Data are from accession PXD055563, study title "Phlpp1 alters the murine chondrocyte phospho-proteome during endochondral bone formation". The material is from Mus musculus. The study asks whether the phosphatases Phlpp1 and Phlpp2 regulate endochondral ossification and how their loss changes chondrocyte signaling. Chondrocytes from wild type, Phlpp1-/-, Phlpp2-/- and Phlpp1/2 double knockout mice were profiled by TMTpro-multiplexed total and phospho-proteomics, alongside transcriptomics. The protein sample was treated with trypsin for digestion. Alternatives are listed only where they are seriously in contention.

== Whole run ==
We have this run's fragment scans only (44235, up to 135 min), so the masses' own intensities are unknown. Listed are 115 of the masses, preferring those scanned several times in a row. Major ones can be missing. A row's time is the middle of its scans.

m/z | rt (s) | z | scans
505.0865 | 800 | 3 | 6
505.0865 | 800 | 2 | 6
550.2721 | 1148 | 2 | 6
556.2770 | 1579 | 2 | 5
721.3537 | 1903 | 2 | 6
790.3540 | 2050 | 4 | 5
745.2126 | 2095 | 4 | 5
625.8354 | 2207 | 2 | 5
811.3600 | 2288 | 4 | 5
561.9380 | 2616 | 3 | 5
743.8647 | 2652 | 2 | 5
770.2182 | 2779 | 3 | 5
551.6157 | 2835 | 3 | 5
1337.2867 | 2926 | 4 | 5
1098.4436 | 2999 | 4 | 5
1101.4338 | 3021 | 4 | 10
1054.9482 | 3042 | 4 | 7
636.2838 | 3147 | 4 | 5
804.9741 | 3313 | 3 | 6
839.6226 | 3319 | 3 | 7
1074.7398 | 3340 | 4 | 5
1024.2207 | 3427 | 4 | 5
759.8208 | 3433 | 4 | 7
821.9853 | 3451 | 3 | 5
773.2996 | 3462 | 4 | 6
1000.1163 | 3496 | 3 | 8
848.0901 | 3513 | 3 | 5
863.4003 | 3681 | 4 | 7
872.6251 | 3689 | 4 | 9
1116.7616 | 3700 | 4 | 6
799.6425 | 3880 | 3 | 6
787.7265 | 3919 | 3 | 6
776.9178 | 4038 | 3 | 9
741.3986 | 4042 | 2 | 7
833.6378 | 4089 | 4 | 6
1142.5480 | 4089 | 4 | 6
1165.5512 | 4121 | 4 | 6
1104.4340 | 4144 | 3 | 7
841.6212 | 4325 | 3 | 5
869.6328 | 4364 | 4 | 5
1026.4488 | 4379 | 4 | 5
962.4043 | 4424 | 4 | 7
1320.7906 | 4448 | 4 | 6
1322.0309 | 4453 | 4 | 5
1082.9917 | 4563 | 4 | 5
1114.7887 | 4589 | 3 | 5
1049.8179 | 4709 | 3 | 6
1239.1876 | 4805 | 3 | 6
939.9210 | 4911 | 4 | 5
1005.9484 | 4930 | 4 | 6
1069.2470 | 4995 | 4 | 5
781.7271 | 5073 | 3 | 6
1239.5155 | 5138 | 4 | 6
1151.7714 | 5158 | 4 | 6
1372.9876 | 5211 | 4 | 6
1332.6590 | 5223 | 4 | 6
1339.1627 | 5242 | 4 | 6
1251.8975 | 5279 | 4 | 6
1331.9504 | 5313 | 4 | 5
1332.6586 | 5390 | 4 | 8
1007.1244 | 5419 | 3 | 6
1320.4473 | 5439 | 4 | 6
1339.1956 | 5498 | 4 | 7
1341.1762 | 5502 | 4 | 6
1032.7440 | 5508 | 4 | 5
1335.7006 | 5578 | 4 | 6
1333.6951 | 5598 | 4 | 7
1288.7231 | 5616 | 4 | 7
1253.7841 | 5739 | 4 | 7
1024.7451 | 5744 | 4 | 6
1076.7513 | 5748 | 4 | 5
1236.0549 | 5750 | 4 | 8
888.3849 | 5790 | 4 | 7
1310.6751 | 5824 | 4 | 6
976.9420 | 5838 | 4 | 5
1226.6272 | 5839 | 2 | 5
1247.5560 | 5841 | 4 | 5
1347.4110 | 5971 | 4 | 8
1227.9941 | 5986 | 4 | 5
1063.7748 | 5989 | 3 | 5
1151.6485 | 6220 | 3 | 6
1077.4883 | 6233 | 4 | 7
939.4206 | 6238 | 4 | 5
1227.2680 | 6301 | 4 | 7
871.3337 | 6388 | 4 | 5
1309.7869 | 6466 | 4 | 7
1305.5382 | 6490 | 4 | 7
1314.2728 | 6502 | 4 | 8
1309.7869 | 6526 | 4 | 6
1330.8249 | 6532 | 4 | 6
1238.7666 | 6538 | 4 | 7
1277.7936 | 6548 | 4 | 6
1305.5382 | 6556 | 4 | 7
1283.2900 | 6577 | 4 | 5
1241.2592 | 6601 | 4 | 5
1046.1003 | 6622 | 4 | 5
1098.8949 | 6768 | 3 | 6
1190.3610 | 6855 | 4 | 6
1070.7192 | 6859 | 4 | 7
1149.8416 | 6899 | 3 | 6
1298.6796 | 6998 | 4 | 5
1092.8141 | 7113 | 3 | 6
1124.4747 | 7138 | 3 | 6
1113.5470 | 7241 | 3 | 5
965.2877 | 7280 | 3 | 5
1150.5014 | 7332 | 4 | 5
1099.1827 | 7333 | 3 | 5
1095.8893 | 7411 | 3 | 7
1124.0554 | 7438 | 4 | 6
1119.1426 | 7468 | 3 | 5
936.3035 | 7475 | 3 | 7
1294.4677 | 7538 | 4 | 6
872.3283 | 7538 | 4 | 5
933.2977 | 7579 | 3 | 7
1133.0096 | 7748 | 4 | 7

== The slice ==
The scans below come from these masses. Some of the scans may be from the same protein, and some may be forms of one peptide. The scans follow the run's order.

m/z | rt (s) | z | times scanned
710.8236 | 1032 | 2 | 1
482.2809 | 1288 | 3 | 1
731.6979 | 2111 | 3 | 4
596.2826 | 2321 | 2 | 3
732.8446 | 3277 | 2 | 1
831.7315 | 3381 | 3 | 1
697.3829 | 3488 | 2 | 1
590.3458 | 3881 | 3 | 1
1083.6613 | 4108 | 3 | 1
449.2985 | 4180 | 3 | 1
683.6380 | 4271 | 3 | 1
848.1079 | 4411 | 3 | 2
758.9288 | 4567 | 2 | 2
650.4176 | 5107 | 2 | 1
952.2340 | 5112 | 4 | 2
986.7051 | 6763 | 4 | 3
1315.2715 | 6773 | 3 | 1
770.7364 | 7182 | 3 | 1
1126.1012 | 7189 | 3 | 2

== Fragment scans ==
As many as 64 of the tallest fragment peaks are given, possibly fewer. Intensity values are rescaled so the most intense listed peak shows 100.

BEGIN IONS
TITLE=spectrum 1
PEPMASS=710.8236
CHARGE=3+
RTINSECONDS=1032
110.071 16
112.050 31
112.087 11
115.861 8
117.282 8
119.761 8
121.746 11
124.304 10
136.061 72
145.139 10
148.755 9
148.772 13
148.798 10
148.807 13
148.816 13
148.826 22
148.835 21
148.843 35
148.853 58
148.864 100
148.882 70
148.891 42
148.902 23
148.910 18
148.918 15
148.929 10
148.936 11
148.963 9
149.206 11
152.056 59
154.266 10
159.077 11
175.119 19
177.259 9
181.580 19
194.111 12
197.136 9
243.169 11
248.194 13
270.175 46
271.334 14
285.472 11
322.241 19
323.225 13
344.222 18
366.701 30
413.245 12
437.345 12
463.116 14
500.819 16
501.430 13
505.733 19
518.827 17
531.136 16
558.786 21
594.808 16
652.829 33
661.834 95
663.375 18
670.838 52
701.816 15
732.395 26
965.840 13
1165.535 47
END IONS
Best hit: unassigned

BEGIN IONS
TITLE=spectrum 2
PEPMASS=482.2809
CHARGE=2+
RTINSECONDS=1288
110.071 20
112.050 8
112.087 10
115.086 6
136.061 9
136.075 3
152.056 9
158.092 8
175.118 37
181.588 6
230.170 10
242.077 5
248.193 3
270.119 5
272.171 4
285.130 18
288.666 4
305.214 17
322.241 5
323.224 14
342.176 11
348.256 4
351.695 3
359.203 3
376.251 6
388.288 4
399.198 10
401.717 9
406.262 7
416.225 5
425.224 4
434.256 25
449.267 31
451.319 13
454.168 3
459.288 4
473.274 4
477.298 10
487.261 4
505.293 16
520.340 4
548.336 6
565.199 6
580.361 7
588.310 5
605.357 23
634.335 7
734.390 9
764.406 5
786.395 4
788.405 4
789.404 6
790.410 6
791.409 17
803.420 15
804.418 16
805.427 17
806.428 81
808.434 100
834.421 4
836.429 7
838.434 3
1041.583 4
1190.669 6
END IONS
Best hit: [+304.2071]-ATAGPSR
Assignment confidence: 0.99
Protein: Zinc transporter 7 (Slc30a7, Q9JKN1)
What each peak is: R-NH3 immonium at 112.09, y1-NH3 at 158.09, y1 at 175.12, intact tag at 305.21, y3-NH3 at 342.18, a1 at 348.26, y3 at 359.20, b1 at 376.25, y4-NH3 at 399.20, y4 at 416.23, b2-H2O at 459.29, parent-H2O++ at 473.27, b2 at 477.30, y5 at 487.26, a3 at 520.34, b3 at 548.34, y6 at 588.31, b4 at 605.36

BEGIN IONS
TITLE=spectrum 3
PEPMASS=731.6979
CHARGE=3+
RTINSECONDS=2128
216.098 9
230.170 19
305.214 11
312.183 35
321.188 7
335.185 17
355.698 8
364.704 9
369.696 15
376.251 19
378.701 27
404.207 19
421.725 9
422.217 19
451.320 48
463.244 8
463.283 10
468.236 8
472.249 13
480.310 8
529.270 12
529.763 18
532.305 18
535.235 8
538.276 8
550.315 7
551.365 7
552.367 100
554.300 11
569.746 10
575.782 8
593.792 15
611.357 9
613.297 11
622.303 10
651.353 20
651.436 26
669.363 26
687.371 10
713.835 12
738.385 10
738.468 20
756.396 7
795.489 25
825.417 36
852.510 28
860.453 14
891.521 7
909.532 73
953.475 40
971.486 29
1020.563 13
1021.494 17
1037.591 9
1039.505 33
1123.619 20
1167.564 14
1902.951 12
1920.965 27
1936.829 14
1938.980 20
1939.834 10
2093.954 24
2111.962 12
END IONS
Best hit: [+304.2071]-ASSHS[+79.9663]SQSQGGGSVTK[+304.2071]
Assignment confidence: 0.90
Protein: Prelamin-A/C (Lmna, P48678)
What each peak is: internal-SQ at 216.10, intact tag at 305.21, b4-H2O++ at 335.19, b1 at 376.25, b5-H3PO4++ at 378.70, b6-H3PO4++ at 422.22, y1 at 451.32, b2 at 463.28, b8-H3PO4++ at 529.76, b3-H2O at 532.31, b7++ at 535.24, b3 at 550.32, y2 at 552.37, y9-NH3++ at 554.30, b8-H2O++ at 569.75, b9-H3PO4++ at 593.79, b10-H3PO4++ at 622.30, y3 at 651.44, b4-H2O at 669.36, b4 at 687.37, y4 at 738.47, b5-H3PO4 at 756.40, y5 at 795.49, y6 at 852.51, y7-H2O at 891.52, y7 at 909.53, b7-H3PO4 at 971.49, y8-NH3 at 1020.56, y8 at 1037.59

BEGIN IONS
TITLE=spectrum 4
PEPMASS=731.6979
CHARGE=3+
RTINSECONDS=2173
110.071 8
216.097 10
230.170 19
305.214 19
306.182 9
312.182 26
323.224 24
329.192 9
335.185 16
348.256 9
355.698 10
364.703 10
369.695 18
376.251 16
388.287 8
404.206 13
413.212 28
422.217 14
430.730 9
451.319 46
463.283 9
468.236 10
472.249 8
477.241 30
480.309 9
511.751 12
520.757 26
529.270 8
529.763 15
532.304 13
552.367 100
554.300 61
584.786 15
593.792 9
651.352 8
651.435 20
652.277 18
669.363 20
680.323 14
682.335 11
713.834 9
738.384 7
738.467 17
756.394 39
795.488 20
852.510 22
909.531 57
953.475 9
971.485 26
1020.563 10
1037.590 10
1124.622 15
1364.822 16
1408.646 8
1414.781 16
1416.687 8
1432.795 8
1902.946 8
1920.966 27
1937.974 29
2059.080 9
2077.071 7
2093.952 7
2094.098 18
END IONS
Same precursor as scan 3. A modification may sit on another residue here, which would move the fragments between the two sites. The peaks in common include that scan's y1, y2, y3, y4, y5, y6, y7 and y8.
Best hit: [+304.2071]-ASS[+79.9663]HSSQSQGGGSVTK[+304.2071]
Assignment confidence: 0.95
Protein: Prelamin-A/C (Lmna, P48678)
What each peak is: H immonium at 110.07, internal-SQ at 216.10, intact tag at 305.21, b4-H3PO4++ at 335.19, a1 at 348.26, b1 at 376.25, b6-H3PO4++ at 422.22, y1 at 451.32, b2 at 463.28, b8-H3PO4++ at 529.76, b3-H3PO4 at 532.30, y2 at 552.37, y9-NH3++ at 554.30, b9-H3PO4++ at 593.79, y3 at 651.44, b4-H3PO4 at 669.36, y4 at 738.47, b5-H3PO4 at 756.39, y5 at 795.49, y6 at 852.51, y7 at 909.53, b7-H3PO4 at 971.49, y8-NH3 at 1020.56, y8 at 1037.59, y9 at 1124.62

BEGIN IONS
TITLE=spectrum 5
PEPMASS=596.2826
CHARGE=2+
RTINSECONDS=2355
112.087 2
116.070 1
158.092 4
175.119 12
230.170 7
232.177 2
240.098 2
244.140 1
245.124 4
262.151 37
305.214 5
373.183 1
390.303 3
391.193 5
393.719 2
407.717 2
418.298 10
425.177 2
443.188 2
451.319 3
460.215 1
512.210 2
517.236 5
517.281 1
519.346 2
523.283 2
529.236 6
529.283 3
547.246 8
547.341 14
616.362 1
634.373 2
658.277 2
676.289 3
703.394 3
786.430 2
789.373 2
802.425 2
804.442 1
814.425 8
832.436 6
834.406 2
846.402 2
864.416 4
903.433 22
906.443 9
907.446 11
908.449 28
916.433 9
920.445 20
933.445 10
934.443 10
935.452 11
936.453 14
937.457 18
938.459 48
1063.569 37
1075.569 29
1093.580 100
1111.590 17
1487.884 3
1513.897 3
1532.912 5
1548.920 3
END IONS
Best hit: [+304.2071]-LESS[+79.9663]ESR
Assignment confidence: 0.95
Protein: Prelamin-A/C (Lmna, P48678)
What each peak is: R-NH3 immonium at 112.09, y1-NH3 at 158.09, y1 at 175.12, y2-H2O at 244.14, y2-NH3 at 245.12, y2 at 262.15, intact tag at 305.21, y3-H2O at 373.18, a1 at 390.30, y3 at 391.19, b1 at 418.30, y4-H3PO4 at 460.22, a2 at 519.35, y5-H3PO4 at 547.25, b2 at 547.34, b3-H2O at 616.36, b3 at 634.37, y6-H3PO4 at 676.29, b4-H3PO4 at 703.39, b5-H3PO4 at 832.44

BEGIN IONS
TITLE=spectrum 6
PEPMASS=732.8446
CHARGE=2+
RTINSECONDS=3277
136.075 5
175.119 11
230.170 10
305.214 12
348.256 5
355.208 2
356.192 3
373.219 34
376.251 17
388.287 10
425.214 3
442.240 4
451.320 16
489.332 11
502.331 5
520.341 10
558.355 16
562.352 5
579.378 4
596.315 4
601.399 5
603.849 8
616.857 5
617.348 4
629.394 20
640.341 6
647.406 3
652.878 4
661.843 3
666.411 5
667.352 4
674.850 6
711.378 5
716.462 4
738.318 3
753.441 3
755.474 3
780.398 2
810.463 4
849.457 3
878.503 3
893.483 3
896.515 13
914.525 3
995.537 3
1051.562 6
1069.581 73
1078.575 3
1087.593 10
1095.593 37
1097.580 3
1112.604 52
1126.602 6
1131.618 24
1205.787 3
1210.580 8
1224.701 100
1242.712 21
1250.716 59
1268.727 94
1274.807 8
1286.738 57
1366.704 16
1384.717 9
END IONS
Best hit: [+304.2071]-AIS[+79.9663]APTS[+79.9663]PTR
Assignment confidence: 0.90
Could also be: [+304.2071]-AIS[+79.9663]APTSPT[+79.9663]R (prob. 0.05)
The peaks do not settle the modification site.
Protein: Mitochondrial dynamics protein MID51 (Mief1, Q8BGV8)
What each peak is (first sequence): y1 at 175.12, intact tag at 305.21, a1 at 348.26, y3-H2O at 355.21, y3-NH3 at 356.19, y3 at 373.22, b1 at 376.25, y4-H3PO4 at 442.24, b2 at 489.33, b3-H3PO4 at 558.36, b4-H3PO4 at 629.39, y6-H3PO4 at 640.34, y7-H3PO4 at 711.38, y6 at 738.32

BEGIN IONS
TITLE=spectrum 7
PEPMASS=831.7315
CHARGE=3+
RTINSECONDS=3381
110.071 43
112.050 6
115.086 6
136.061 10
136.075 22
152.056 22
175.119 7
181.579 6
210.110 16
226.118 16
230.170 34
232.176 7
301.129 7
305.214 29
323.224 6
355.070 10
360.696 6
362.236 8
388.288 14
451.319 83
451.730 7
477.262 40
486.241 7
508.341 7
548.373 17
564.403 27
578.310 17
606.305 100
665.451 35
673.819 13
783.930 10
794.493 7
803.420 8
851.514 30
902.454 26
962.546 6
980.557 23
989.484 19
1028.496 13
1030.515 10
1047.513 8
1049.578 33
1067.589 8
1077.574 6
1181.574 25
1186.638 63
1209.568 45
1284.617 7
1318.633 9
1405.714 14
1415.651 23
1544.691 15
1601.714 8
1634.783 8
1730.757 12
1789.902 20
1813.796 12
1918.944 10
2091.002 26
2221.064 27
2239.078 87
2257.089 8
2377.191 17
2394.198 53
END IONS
Best hit: [+304.2071]-GDEPQASGYHS[+79.9663]EGETLK[+304.2071]
Assignment confidence: 0.99
Protein: Ubiquitin carboxyl-terminal hydrolase 54 (Usp54, Q8BL06)
What each peak is: H immonium at 110.07, Y immonium at 136.08, internal-PQ at 226.12, internal-YH at 301.13, intact tag at 305.21, b1 at 362.24, y1 at 451.32, b2 at 477.26, y2 at 564.40, a3 at 578.31, b3 at 606.31, y3 at 665.45, b10++ at 673.82, y4 at 794.49, y5 at 851.51, b6 at 902.45, y6-H2O at 962.55, y6 at 980.56, b7 at 989.48, b8-H2O at 1028.50, y7-H3PO4 at 1049.58, a9 at 1181.57, y8-H3PO4 at 1186.64, b9 at 1209.57, y8 at 1284.62, b11-H3PO4 at 1415.65, b12-H3PO4 at 1544.69, b13-H3PO4 at 1601.71, b14-H3PO4 at 1730.76, y14-H3PO4 at 1789.90, y15-H3PO4 at 1918.94

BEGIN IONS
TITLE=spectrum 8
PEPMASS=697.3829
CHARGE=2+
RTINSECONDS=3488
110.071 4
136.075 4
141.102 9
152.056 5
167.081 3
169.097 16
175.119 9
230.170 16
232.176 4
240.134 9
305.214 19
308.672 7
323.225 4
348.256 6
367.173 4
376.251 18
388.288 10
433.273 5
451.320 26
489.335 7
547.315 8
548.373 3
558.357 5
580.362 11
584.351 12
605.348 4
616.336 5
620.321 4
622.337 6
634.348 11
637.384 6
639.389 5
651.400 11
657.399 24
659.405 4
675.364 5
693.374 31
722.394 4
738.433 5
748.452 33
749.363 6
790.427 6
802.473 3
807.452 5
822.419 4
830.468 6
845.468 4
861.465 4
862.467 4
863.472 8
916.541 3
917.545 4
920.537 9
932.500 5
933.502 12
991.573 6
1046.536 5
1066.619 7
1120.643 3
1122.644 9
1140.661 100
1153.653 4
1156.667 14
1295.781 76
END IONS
Best hit: [+304.2071]-ALS[+79.9663]TGEK[+304.2071]
Assignment confidence: 0.99
Protein: Peptidyl-prolyl cis-trans isomerase A (Ppia, P17742)
What each peak is: intact tag at 305.21, a1 at 348.26, b1 at 376.25, y1 at 451.32, b2 at 489.34, b3-H3PO4 at 558.36, y2 at 580.36, y3 at 637.38, b4-H3PO4 at 659.41, y4 at 738.43, y5-H3PO4 at 807.45, b6-H3PO4 at 845.47, y6-H3PO4 at 920.54
Likely also present: [+304.2071]-SETAPAAPAAPAPAEK[+304.2071] (3+, m/z 696.39): b3 at 622.34, y3 at 651.40, b4 at 693.37, y4 at 748.45, b5 at 790.43, b6 at 861.47, y6 at 916.54, b7 at 932.50

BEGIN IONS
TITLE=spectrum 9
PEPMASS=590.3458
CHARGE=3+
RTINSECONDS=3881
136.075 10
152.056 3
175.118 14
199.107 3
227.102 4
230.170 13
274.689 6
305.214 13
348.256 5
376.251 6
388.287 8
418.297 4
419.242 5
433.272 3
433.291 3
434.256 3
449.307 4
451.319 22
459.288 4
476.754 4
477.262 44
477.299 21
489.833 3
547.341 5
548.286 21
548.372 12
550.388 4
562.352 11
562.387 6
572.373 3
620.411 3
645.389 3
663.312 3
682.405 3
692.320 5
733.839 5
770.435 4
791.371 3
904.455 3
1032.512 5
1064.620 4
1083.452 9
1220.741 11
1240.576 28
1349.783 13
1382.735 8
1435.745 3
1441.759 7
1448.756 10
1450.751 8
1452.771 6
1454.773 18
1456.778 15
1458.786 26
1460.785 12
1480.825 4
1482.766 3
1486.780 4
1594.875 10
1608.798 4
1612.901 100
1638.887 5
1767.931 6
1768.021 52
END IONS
Best hit: [+304.2071]-K[+304.2071]QLQDEMLR
Assignment confidence: 0.90
Protein: Prelamin-A/C (Lmna, P48678)
What each peak is: y1 at 175.12, intact tag at 305.21, y3 at 419.24, b2++ at 433.29, b3++ at 489.83, y4 at 548.29, y5 at 663.31, y6 at 791.37, y7 at 904.46, y8 at 1032.51

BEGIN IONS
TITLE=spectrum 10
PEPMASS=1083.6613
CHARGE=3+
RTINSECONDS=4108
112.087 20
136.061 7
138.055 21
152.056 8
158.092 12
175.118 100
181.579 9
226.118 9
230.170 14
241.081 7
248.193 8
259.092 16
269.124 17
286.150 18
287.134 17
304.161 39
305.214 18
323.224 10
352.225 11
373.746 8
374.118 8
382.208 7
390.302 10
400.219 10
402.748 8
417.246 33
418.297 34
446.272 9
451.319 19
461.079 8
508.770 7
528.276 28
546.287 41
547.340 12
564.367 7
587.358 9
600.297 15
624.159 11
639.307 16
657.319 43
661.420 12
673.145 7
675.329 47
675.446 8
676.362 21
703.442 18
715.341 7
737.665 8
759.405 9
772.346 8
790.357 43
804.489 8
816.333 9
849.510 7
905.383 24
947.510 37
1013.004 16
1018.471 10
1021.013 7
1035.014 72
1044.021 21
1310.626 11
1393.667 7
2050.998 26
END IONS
Best hit: none found

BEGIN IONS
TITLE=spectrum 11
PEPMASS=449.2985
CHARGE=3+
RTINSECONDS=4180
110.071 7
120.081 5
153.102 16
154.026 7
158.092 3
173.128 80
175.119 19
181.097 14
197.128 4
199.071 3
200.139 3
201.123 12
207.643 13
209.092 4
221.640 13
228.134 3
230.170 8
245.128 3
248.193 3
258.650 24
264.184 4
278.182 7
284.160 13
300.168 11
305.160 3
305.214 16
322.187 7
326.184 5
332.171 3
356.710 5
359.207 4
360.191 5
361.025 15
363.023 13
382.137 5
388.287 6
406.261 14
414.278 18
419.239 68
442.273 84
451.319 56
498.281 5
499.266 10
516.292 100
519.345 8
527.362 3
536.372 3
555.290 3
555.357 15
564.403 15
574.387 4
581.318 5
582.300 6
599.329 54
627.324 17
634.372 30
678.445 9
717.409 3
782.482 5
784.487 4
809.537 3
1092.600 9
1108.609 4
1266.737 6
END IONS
Best hit: [+304.2071]-HLIGGIK[+304.2071]
Assignment confidence: 0.95
Protein: F-box DNA helicase 1 (Fbh1, Q8K2I9)
What each peak is: H immonium at 110.07, b1++ at 221.64, internal-IGG at 228.13, b2++ at 278.18, intact tag at 305.21, a1 at 414.28, b1 at 442.27, y1 at 451.32, a2 at 527.36, b2 at 555.36, y2 at 564.40, y4 at 678.45, b5 at 782.48

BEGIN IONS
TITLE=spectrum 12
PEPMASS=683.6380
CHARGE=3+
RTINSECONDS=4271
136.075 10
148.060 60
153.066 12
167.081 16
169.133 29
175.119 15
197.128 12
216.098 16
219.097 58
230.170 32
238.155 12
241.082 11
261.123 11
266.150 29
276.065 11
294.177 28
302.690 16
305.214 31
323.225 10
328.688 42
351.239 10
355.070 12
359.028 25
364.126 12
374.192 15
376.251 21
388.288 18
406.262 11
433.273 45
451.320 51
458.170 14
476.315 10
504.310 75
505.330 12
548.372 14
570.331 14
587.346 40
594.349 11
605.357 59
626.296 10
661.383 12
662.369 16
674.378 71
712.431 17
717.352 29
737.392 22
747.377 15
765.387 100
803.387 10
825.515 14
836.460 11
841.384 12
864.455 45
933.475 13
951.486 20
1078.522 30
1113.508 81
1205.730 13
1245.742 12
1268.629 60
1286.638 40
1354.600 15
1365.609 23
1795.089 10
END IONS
Best hit: [+304.2071]-AGATC[+57.0215]VSQC[+57.0215]DLS[+79.9663]PVAE
Assignment confidence: 0.99
Protein: Cytoplasmic tRNA 2-thiolation protein 1 (Ctu1, Q99J10)
What each peak is: y1 at 148.06, y2 at 219.10, intact tag at 305.21, internal-S[+79.9663]PV at 364.13, b1 at 376.25, b2 at 433.27, a3 at 476.32, b3 at 504.31, b4-H2O at 587.35, b4 at 605.36, a5 at 737.39, b5-H2O at 747.38, b5 at 765.39, a6 at 836.46, b6 at 864.46, b7-H2O at 933.48, b7 at 951.49, b10 at 1354.60

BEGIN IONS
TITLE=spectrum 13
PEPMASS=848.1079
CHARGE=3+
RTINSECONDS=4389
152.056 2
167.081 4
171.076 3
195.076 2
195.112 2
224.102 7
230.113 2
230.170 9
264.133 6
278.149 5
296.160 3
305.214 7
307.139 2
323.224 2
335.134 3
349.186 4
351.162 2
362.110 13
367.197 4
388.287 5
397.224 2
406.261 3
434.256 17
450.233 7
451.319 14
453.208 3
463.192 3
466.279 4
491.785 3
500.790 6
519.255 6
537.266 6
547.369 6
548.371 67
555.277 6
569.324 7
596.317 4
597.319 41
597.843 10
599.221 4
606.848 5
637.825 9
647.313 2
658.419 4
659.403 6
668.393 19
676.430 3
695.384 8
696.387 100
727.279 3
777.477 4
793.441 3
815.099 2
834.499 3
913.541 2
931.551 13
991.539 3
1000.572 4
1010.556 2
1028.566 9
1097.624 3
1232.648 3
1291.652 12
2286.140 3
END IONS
Best hit: [+304.2071]-EYVPPTATSPPS[+79.9663]PGTQPK[+304.2071]
Assignment confidence: 0.85
Could also be: [+304.2071]-EYVPPTATS[+79.9663]PPSPGTQPK[+304.2071] (prob. 0.10)
The peaks do not settle the modification site.
Protein: Histone-lysine N-methyltransferase, H3 lysine-36 specific (Nsd1, O88491)
What each peak is (first sequence): internal-PP at 195.11, internal-TQ at 230.11, internal-PPT-H2O at 278.15, internal-PPT at 296.16, intact tag at 305.21, internal-PPS[+79.9663] at 362.11, internal-PPTA at 367.20, a1 at 406.26, b1 at 434.26, y1 at 451.32, y6++ at 466.28, y7-H3PO4++ at 500.79, y2 at 548.37, internal-PPTATS at 555.28, a2 at 569.32, b2 at 597.32, y9-H3PO4++ at 597.84, y9-H2O++ at 637.83, y3-H2O at 658.42, y3-NH3 at 659.40, a3 at 668.39, y3 at 676.43, b3 at 696.39, y4 at 777.48, b4 at 793.44, y5 at 834.50, y6-H2O at 913.54, y6 at 931.55, b6 at 991.54, y7-H3PO4 at 1000.57, y8-H3PO4 at 1097.62, b9-H2O at 1232.65

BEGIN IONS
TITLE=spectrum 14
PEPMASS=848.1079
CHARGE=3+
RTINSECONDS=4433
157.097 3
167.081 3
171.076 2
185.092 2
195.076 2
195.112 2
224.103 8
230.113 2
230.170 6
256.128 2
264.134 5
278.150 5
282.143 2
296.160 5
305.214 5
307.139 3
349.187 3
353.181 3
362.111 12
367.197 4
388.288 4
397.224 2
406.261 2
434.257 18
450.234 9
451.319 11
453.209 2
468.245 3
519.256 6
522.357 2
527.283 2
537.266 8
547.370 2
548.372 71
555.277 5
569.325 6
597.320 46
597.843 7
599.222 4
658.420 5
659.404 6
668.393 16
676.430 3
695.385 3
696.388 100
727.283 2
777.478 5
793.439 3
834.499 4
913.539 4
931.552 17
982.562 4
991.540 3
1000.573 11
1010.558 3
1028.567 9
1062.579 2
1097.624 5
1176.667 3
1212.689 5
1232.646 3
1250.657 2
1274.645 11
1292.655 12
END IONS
The same precursor as scan 13. The peaks in common include that scan's b4, b6, y1, y2, y3, y4, y5 and y6.
Best hit: [+304.2071]-EYVPPTATSPPS[+79.9663]PGTQPK[+304.2071]
Assignment confidence: 0.99
Protein: Histone-lysine N-methyltransferase, H3 lysine-36 specific (Nsd1, O88491)
What each peak is: internal-SP-CO at 157.10, internal-SP-H2O at 167.08, internal-SP at 185.09, internal-PP at 195.11, internal-TQ at 230.11, internal-PGT at 256.13, internal-SPP-H2O at 264.13, internal-PPT-H2O at 278.15, internal-SPP at 282.14, internal-PPT at 296.16, intact tag at 305.21, internal-PPS[+79.9663] at 362.11, internal-PPTA at 367.20, a1 at 406.26, b1 at 434.26, y1 at 451.32, internal-PPTAT at 468.25, y2 at 548.37, internal-PPTATS at 555.28, a2 at 569.33, b2 at 597.32, y9-H3PO4++ at 597.84, y3-H2O at 658.42, y3-NH3 at 659.40, a3 at 668.39, y3 at 676.43, b3 at 696.39, y4 at 777.48, b4 at 793.44, y5 at 834.50, y6-H2O at 913.54, y6 at 931.55, b6 at 991.54, y7-H3PO4 at 1000.57, b7 at 1062.58, y8-H3PO4 at 1097.62, b9-H2O at 1232.65, b9 at 1250.66, y9-H2O at 1274.65, y9 at 1292.66

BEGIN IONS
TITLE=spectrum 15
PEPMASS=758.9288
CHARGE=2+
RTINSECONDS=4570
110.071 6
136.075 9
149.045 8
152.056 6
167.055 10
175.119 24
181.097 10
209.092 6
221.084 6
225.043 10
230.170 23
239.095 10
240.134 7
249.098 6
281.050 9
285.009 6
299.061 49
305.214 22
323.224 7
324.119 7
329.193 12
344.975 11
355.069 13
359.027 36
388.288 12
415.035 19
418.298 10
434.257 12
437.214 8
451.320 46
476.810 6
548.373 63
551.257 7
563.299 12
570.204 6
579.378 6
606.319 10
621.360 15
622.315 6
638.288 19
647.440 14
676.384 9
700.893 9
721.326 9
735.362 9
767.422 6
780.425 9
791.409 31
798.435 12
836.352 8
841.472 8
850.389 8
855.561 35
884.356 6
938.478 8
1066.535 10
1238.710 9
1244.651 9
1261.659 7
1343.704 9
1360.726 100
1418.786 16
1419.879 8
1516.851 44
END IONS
Best hit: [+304.2071]-EELDFQK[+304.2071]
Assignment confidence: 0.90
Protein: Prelamin-A/C (Lmna, P48678)
What each peak is: intact tag at 305.21, b1 at 434.26, y1 at 451.32, b2 at 563.30, y2 at 579.38, b3 at 676.38, b4 at 791.41, y4 at 841.47, b5 at 938.48, b6 at 1066.54, parent at 1516.85

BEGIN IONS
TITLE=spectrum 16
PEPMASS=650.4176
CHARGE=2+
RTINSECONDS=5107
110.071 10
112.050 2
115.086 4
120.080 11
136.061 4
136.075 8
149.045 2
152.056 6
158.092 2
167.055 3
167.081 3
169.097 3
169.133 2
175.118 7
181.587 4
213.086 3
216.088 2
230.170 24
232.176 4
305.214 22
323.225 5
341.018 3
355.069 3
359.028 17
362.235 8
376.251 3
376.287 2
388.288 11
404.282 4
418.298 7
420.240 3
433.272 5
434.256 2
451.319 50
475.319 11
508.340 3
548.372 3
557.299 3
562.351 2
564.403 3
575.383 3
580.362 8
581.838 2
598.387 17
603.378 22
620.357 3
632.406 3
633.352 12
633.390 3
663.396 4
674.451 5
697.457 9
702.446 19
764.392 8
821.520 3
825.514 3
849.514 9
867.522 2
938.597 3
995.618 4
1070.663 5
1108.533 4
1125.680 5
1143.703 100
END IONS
Best hit: unidentified

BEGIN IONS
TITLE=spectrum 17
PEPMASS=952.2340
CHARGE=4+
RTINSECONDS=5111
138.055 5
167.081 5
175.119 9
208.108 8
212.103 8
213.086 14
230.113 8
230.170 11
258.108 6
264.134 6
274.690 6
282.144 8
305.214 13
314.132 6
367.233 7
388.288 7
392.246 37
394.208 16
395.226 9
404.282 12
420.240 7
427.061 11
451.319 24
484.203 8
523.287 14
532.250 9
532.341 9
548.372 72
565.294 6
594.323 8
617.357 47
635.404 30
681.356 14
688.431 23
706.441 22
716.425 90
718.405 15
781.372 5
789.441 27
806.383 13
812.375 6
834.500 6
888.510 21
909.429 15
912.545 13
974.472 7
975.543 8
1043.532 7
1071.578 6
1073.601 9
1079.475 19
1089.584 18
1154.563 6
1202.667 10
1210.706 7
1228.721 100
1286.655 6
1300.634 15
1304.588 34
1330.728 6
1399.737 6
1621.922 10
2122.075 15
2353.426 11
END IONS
Best hit: [+304.2071]-SPQVPVGDDSLQNTTSSS[+79.9663]PPAQPPSLQASPK[+304.2071]
Assignment confidence: 0.50
Could also be: [+304.2071]-SPQVPVGDDSLQNTTS[+79.9663]SSPPAQPPSLQASPK[+304.2071] (prob. 0.15); [+304.2071]-SPQVPVGDDSLQNTTSS[+79.9663]SPPAQPPSLQASPK[+304.2071] (prob. 0.10); [+304.2071]-SPQVPVGDDSLQNT[+79.9663]TSSSPPAQPPSLQASPK[+304.2071] (prob. 0.05)
The peaks do not settle the modification site.
Protein: TIR domain-containing adapter molecule 1 (Ticam1, Q80UF7), if the peptide is right
What each peak is (first sequence): internal-PPS-H2O at 264.13, y2++ at 274.69, internal-PPS at 282.14, intact tag at 305.21, b1 at 392.25, internal-PPAQ at 394.21, internal-PPSL at 395.23, y1 at 451.32, internal-PVGDD at 484.20, internal-PPSLQ at 523.29, y2 at 548.37, internal-PPSLQA at 594.32, b3 at 617.36, y3 at 635.40, y4-H2O at 688.43, y4 at 706.44, b4 at 716.43, y5 at 834.50, b6 at 912.55, y9-H2O at 1210.71, y9 at 1228.72, b10 at 1286.66, b11 at 1399.74, y13 at 1621.92

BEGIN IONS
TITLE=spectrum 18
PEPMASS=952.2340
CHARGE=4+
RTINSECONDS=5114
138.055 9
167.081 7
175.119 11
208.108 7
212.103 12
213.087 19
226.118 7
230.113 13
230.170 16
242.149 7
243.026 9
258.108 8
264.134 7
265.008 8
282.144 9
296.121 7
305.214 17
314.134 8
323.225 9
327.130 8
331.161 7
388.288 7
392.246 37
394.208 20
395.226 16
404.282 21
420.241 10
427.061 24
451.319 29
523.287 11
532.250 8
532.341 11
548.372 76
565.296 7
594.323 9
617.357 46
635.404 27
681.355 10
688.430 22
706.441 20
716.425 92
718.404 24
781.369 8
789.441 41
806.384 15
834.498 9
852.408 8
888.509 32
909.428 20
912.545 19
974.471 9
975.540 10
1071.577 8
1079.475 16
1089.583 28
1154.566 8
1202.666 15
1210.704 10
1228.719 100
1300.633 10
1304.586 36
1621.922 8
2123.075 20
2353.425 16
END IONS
Best hit: [+304.2071]-SPQVPVGDDS[+79.9663]LQNTTSSSPPAQPPSLQASPK[+304.2071]
Assignment confidence: 0.30
Could also be: [+304.2071]-SPQVPVGDDSLQNTTSSS[+79.9663]PPAQPPSLQASPK[+304.2071] (prob. 0.30); [+304.2071]-SPQVPVGDDSLQNTTS[+79.9663]SSPPAQPPSLQASPK[+304.2071] (prob. 0.10); [+304.2071]-SPQVPVGDDSLQNTTSS[+79.9663]SPPAQPPSLQASPK[+304.2071] (prob. 0.05)
The peaks do not settle the modification site.
Protein: TIR domain-containing adapter molecule 1 (Ticam1, Q80UF7), if the peptide is right
What each peak is (first sequence): internal-PQ at 226.12, internal-LQ at 242.15, internal-SPP-H2O at 264.13, internal-SPP at 282.14, intact tag at 305.21, b1 at 392.25, internal-PPAQ at 394.21, internal-PPSL at 395.23, y1 at 451.32, internal-PPSLQ at 523.29, y2 at 548.37, internal-PPSLQA at 594.32, b3 at 617.36, y3 at 635.40, y4-H2O at 688.43, y4 at 706.44, b4 at 716.43, y5 at 834.50, b6 at 912.55, y9-H2O at 1210.70, y9 at 1228.72, y13 at 1621.92

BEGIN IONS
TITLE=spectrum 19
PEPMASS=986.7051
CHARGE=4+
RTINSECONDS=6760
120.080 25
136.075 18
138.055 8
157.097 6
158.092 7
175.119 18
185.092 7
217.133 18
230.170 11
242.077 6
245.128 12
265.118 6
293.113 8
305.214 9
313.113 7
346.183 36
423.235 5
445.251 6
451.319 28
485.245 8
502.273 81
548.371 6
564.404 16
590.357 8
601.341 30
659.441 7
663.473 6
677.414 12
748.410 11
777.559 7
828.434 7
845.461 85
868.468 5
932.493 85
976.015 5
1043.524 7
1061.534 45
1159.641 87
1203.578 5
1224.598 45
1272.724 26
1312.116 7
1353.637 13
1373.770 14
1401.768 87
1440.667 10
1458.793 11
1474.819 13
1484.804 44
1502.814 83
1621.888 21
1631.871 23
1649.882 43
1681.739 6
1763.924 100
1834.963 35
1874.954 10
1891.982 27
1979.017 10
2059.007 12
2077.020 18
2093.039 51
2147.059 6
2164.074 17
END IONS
Best hit: [+304.2071]-ERPPFIDLETFNAGSDAGS[+79.9663]DSEYESPFVGVGNR
Assignment confidence: 0.75
Could also be: [+304.2071]-ERPPFIDLETFNAGS[+79.9663]DAGSDSEYESPFVGVGNR (prob. 0.15); [+304.2071]-ERPPFIDLETFNAGSDAGSDS[+79.9663]EYESPFVGVGNR (prob. 0.05)
The peaks do not settle the modification site.
Protein: Zinc transporter ZIP3 (Slc39a3, Q99K24)
What each peak is (first sequence): F immonium at 120.08, Y immonium at 136.08, internal-VG at 157.10, y1-NH3 at 158.09, y1 at 175.12, internal-SP at 185.09, internal-PF-CO at 217.13, internal-PF at 245.13, internal-EY-CO at 265.12, internal-EY at 293.11, intact tag at 305.21, y3 at 346.18, y8++ at 423.24, y4 at 445.25, y5-NH3 at 485.25, y5 at 502.27, b2 at 590.36, y6 at 601.34, y7 at 748.41, y8-NH3 at 828.43, y8 at 845.46, y9 at 932.49, y10-H2O at 1043.52, y10 at 1061.53, b7 at 1159.64, b20-H3PO4++ at 1203.58, y11 at 1224.60, b8 at 1272.72, y12 at 1353.64, a9 at 1373.77, b9 at 1401.77, y13 at 1440.67, a10 at 1474.82, b10-H2O at 1484.80, b10 at 1502.81, a11 at 1621.89, b11-H2O at 1631.87, b11 at 1649.88, y16-H3PO4 at 1681.74, b12 at 1763.92, b13 at 1834.96, b14-NH3 at 1874.95, b14 at 1891.98, b15 at 1979.02, b16-NH3 at 2077.02, b17-H2O at 2147.06

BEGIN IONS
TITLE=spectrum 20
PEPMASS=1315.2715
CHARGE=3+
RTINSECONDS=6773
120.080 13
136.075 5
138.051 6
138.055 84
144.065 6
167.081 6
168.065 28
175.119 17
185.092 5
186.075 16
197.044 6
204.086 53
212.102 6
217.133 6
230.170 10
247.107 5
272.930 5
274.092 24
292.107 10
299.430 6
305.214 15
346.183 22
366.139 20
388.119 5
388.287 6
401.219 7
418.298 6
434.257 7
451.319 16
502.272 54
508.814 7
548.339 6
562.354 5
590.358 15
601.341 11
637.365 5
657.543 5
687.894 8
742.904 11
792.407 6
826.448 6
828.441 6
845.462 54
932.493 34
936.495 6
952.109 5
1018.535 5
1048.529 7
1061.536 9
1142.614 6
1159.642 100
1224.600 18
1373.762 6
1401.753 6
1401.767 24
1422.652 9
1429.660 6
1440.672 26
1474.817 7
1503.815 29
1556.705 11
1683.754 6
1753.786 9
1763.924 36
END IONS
Best hit: [+304.2071]-ERPPFIDLET[+79.9663]FNAGSDAGSDSEYESPFVGVGNR
Assignment confidence: 0.40
Could also be: [+304.2071]-ERPPFIDLETFNAGS[+79.9663]DAGSDSEYESPFVGVGNR (prob. 0.30); [+304.2071]-ERPPFIDLETFNAGSDAGS[+79.9663]DSEYESPFVGVGNR (prob. 0.15)
The peaks do not settle the modification site.
Protein: Zinc transporter ZIP3 (Slc39a3, Q99K24)
What each peak is (first sequence): F immonium at 120.08, Y immonium at 136.08, internal-SP-H2O at 167.08, y1 at 175.12, internal-SP at 185.09, intact tag at 305.21, y3 at 346.18, internal-PFVG at 401.22, b1 at 434.26, y5 at 502.27, b2 at 590.36, y6 at 601.34, b10-H3PO4++ at 742.90, y8-NH3 at 828.44, y8 at 845.46, y9 at 932.49, y10 at 1061.54, b7-NH3 at 1142.61, b7 at 1159.64, y11 at 1224.60, b9 at 1401.77, y13-H2O at 1422.65, y13 at 1440.67

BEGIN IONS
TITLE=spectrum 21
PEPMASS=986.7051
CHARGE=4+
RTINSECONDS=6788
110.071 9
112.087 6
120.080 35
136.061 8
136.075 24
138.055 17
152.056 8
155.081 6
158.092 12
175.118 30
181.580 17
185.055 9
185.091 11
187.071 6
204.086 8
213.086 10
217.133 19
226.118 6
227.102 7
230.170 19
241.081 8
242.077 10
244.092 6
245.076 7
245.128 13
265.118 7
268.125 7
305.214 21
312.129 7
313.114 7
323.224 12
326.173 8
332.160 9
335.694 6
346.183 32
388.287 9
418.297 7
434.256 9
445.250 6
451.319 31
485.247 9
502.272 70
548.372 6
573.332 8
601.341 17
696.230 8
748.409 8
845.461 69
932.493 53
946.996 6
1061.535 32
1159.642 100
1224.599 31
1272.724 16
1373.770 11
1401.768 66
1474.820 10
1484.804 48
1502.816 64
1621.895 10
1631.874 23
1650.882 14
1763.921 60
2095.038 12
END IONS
Best hit: [+304.2071]-ERPPFIDLETFNAGS[+79.9663]DAGSDSEYESPFVGVGNR
Assignment confidence: 0.40
Could also be: [+304.2071]-ERPPFIDLETFNAGSDAGS[+79.9663]DSEYESPFVGVGNR (prob. 0.30); [+304.2071]-ERPPFIDLETFNAGSDAGSDS[+79.9663]EYESPFVGVGNR (prob. 0.25)
The peaks do not settle the modification site.
Protein: Zinc transporter ZIP3 (Slc39a3, Q99K24)
What each peak is (first sequence): R-NH3 immonium at 112.09, F immonium at 120.08, Y immonium at 136.08, y1-NH3 at 158.09, y1 at 175.12, internal-SP at 185.09, internal-DA at 187.07, internal-PF-CO at 217.13, internal-DAG at 244.09, internal-PF at 245.13, intact tag at 305.21, internal-SPF at 332.16, b3-NH3++ at 335.69, y3 at 346.18, b1 at 434.26, y4 at 445.25, y5-NH3 at 485.25, y5 at 502.27, b2-NH3 at 573.33, y6 at 601.34, y7 at 748.41, y8 at 845.46, y9 at 932.49, y10 at 1061.54, b7 at 1159.64, y11 at 1224.60, b8 at 1272.72, a9 at 1373.77, b9 at 1401.77, a10 at 1474.82, b10-H2O at 1484.80, b10 at 1502.82, b11-H2O at 1631.87, b12 at 1763.92

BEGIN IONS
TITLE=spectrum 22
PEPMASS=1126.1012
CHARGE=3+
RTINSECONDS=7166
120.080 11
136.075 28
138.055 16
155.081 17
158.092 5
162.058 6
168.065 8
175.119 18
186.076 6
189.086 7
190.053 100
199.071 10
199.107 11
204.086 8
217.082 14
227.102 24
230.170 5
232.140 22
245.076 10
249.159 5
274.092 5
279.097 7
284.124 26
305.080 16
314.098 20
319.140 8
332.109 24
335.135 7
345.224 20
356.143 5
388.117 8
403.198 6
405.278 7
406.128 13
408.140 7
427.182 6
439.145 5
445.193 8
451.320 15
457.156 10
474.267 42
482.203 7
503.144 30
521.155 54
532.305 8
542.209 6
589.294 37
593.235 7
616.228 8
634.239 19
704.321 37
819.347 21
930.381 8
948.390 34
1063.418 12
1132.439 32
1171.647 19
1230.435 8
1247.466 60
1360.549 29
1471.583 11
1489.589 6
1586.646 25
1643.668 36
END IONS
Best hit: [+42.0106]-M[+15.9949]DTDLYDEFGNYIGPELDS[+79.9663]DEDDDELGR
Assignment confidence: 0.99
Protein: 116 kDa U5 small nuclear ribonucleoprotein component (Eftud2, O08810)
What each peak is: F immonium at 120.08, Y immonium at 136.08, internal-GP at 155.08, y1-NH3 at 158.09, a1 at 162.06, y1 at 175.12, internal-DT-CO at 189.09, b1 at 190.05, internal-DT-H2O at 199.07, internal-PE-CO at 199.11, internal-DT at 217.08, internal-PE at 227.10, y2 at 232.14, internal-DE at 245.08, internal-YD at 279.10, internal-GPE at 284.12, b2 at 305.08, internal-DTD-H2O at 314.10, internal-FGN at 319.14, internal-DTD at 332.11, internal-GNY at 335.14, y3 at 345.22, b3-H2O at 388.12, b3 at 406.13, internal-YDE at 408.14, internal-DTDL at 445.19, b4-CH4SO at 457.16, y4 at 474.27, internal-FGNY at 482.20, b4-H2O at 503.14, b4 at 521.16, y5 at 589.29, b5-H2O at 616.23, b5 at 634.24, y6 at 704.32, y7 at 819.35, y8-H2O at 930.38, y8 at 948.39, y9 at 1063.42, y10-H3PO4 at 1132.44, y11-H3PO4 at 1247.47, y12-H3PO4 at 1360.55, y13-H3PO4 at 1489.59, y14-H3PO4 at 1586.65, y15-H3PO4 at 1643.67

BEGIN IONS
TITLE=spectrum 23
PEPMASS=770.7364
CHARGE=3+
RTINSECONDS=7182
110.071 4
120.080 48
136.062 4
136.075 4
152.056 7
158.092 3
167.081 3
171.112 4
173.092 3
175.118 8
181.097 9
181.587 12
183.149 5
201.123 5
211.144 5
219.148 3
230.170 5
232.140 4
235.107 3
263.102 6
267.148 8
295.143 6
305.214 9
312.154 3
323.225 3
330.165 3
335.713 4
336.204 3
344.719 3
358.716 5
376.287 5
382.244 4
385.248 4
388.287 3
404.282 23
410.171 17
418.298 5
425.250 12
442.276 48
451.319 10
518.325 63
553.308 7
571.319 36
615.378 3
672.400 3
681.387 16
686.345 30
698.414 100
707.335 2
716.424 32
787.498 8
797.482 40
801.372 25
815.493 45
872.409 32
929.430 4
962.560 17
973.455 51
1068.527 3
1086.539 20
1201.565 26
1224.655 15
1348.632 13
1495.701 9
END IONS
Best hit: [+304.2071]-VNPTVFFDITADDEPLGR
Assignment confidence: 0.99
Protein: Peptidyl-prolyl cis-trans isomerase A (Ppia, P17742)
What each peak is: F immonium at 120.08, y1-NH3 at 158.09, internal-LG at 171.11, internal-TA at 173.09, y1 at 175.12, internal-PL-CO at 183.15, internal-TV at 201.12, internal-PL at 211.14, y2 at 232.14, internal-FD-CO at 235.11, internal-FD at 263.10, internal-FF-CO at 267.15, internal-FF at 295.14, intact tag at 305.21, internal-DIT-H2O at 312.15, internal-DIT at 330.17, a1 at 376.29, b1 at 404.28, internal-FFD at 410.17, y4-NH3 at 425.25, y4 at 442.28, b2 at 518.33, y5-H2O at 553.31, y5 at 571.32, b3 at 615.38, y6 at 686.35, b4-H2O at 698.41, internal-PTVFFD at 707.34, b4 at 716.42, a5 at 787.50, b5-H2O at 797.48, y7 at 801.37, b5 at 815.49, y8 at 872.41, b6 at 962.56, y9 at 973.46, y10-H2O at 1068.53, y10 at 1086.54, y11 at 1201.57, b8 at 1224.66, y12 at 1348.63, y13 at 1495.70

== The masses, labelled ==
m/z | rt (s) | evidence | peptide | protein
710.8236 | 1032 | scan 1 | unknown | -
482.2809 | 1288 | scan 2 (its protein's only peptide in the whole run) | [+304.2071]-ATAGPSR | Slc30a7 (rests on one peptide)
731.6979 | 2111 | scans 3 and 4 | [+304.2071]-ASS[+79.9663]HSSQSQGGGSVTK[+304.2071] | Lmna
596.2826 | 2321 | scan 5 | [+304.2071]-LESS[+79.9663]ESR | Lmna
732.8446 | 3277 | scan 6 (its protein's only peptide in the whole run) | [+304.2071]-AIS[+79.9663]APTS[+79.9663]PTR (site uncertain) | Mief1 (rests on one peptide)
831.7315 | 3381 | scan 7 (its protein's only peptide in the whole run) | [+304.2071]-GDEPQASGYHS[+79.9663]EGETLK[+304.2071] | Usp54 (rests on one peptide)
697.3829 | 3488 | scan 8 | [+304.2071]-ALS[+79.9663]TGEK[+304.2071] | Ppia
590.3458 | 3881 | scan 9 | [+304.2071]-K[+304.2071]QLQDEMLR | Lmna
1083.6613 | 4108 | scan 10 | unknown | -
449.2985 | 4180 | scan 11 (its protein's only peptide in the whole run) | [+304.2071]-HLIGGIK[+304.2071] | Fbh1 (rests on one peptide)
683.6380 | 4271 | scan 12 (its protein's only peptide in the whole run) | [+304.2071]-AGATC[+57.0215]VSQC[+57.0215]DLS[+79.9663]PVAE | Ctu1 (rests on one peptide)
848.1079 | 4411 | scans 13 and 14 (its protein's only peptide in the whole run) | [+304.2071]-EYVPPTATSPPS[+79.9663]PGTQPK[+304.2071] | Nsd1 (rests on one peptide)
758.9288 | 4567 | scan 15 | [+304.2071]-EELDFQK[+304.2071] | Lmna
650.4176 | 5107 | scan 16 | unknown | -
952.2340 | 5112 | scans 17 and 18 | [+304.2071]-SPQVPVGDDSLQNTTSSS[+79.9663]PPAQPPSLQASPK[+304.2071] (only a guess) | Ticam1, if the peptide is right
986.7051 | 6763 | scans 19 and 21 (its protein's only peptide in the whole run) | [+304.2071]-ERPPFIDLETFNAGSDAGS[+79.9663]DSEYESPFVGVGNR (site uncertain) | Slc39a3 (rests on one peptide)
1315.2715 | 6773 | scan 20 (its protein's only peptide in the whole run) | [+304.2071]-ERPPFIDLET[+79.9663]FNAGSDAGSDSEYESPFVGVGNR (site uncertain) | Slc39a3 (rests on one peptide)
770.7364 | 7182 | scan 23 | [+304.2071]-VNPTVFFDITADDEPLGR | Ppia
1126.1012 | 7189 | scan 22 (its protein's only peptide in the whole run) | [+42.0106]-M[+15.9949]DTDLYDEFGNYIGPELDS[+79.9663]DEDDDELGR | Eftud2 (rests on one peptide)

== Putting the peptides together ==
- Scans 3, 4, 5, 9 and 15: 4 peptides of Prelamin-A/C (Lmna, P48678). These scans cover residues 181-189, 202-208, 402-417 and 421-427 of its 665 residues.
- Scans 8 and 23: 2 peptides of Peptidyl-prolyl cis-trans isomerase A (Ppia, P17742). These scans cover residues 2-19 and 38-44 of its 164 residues.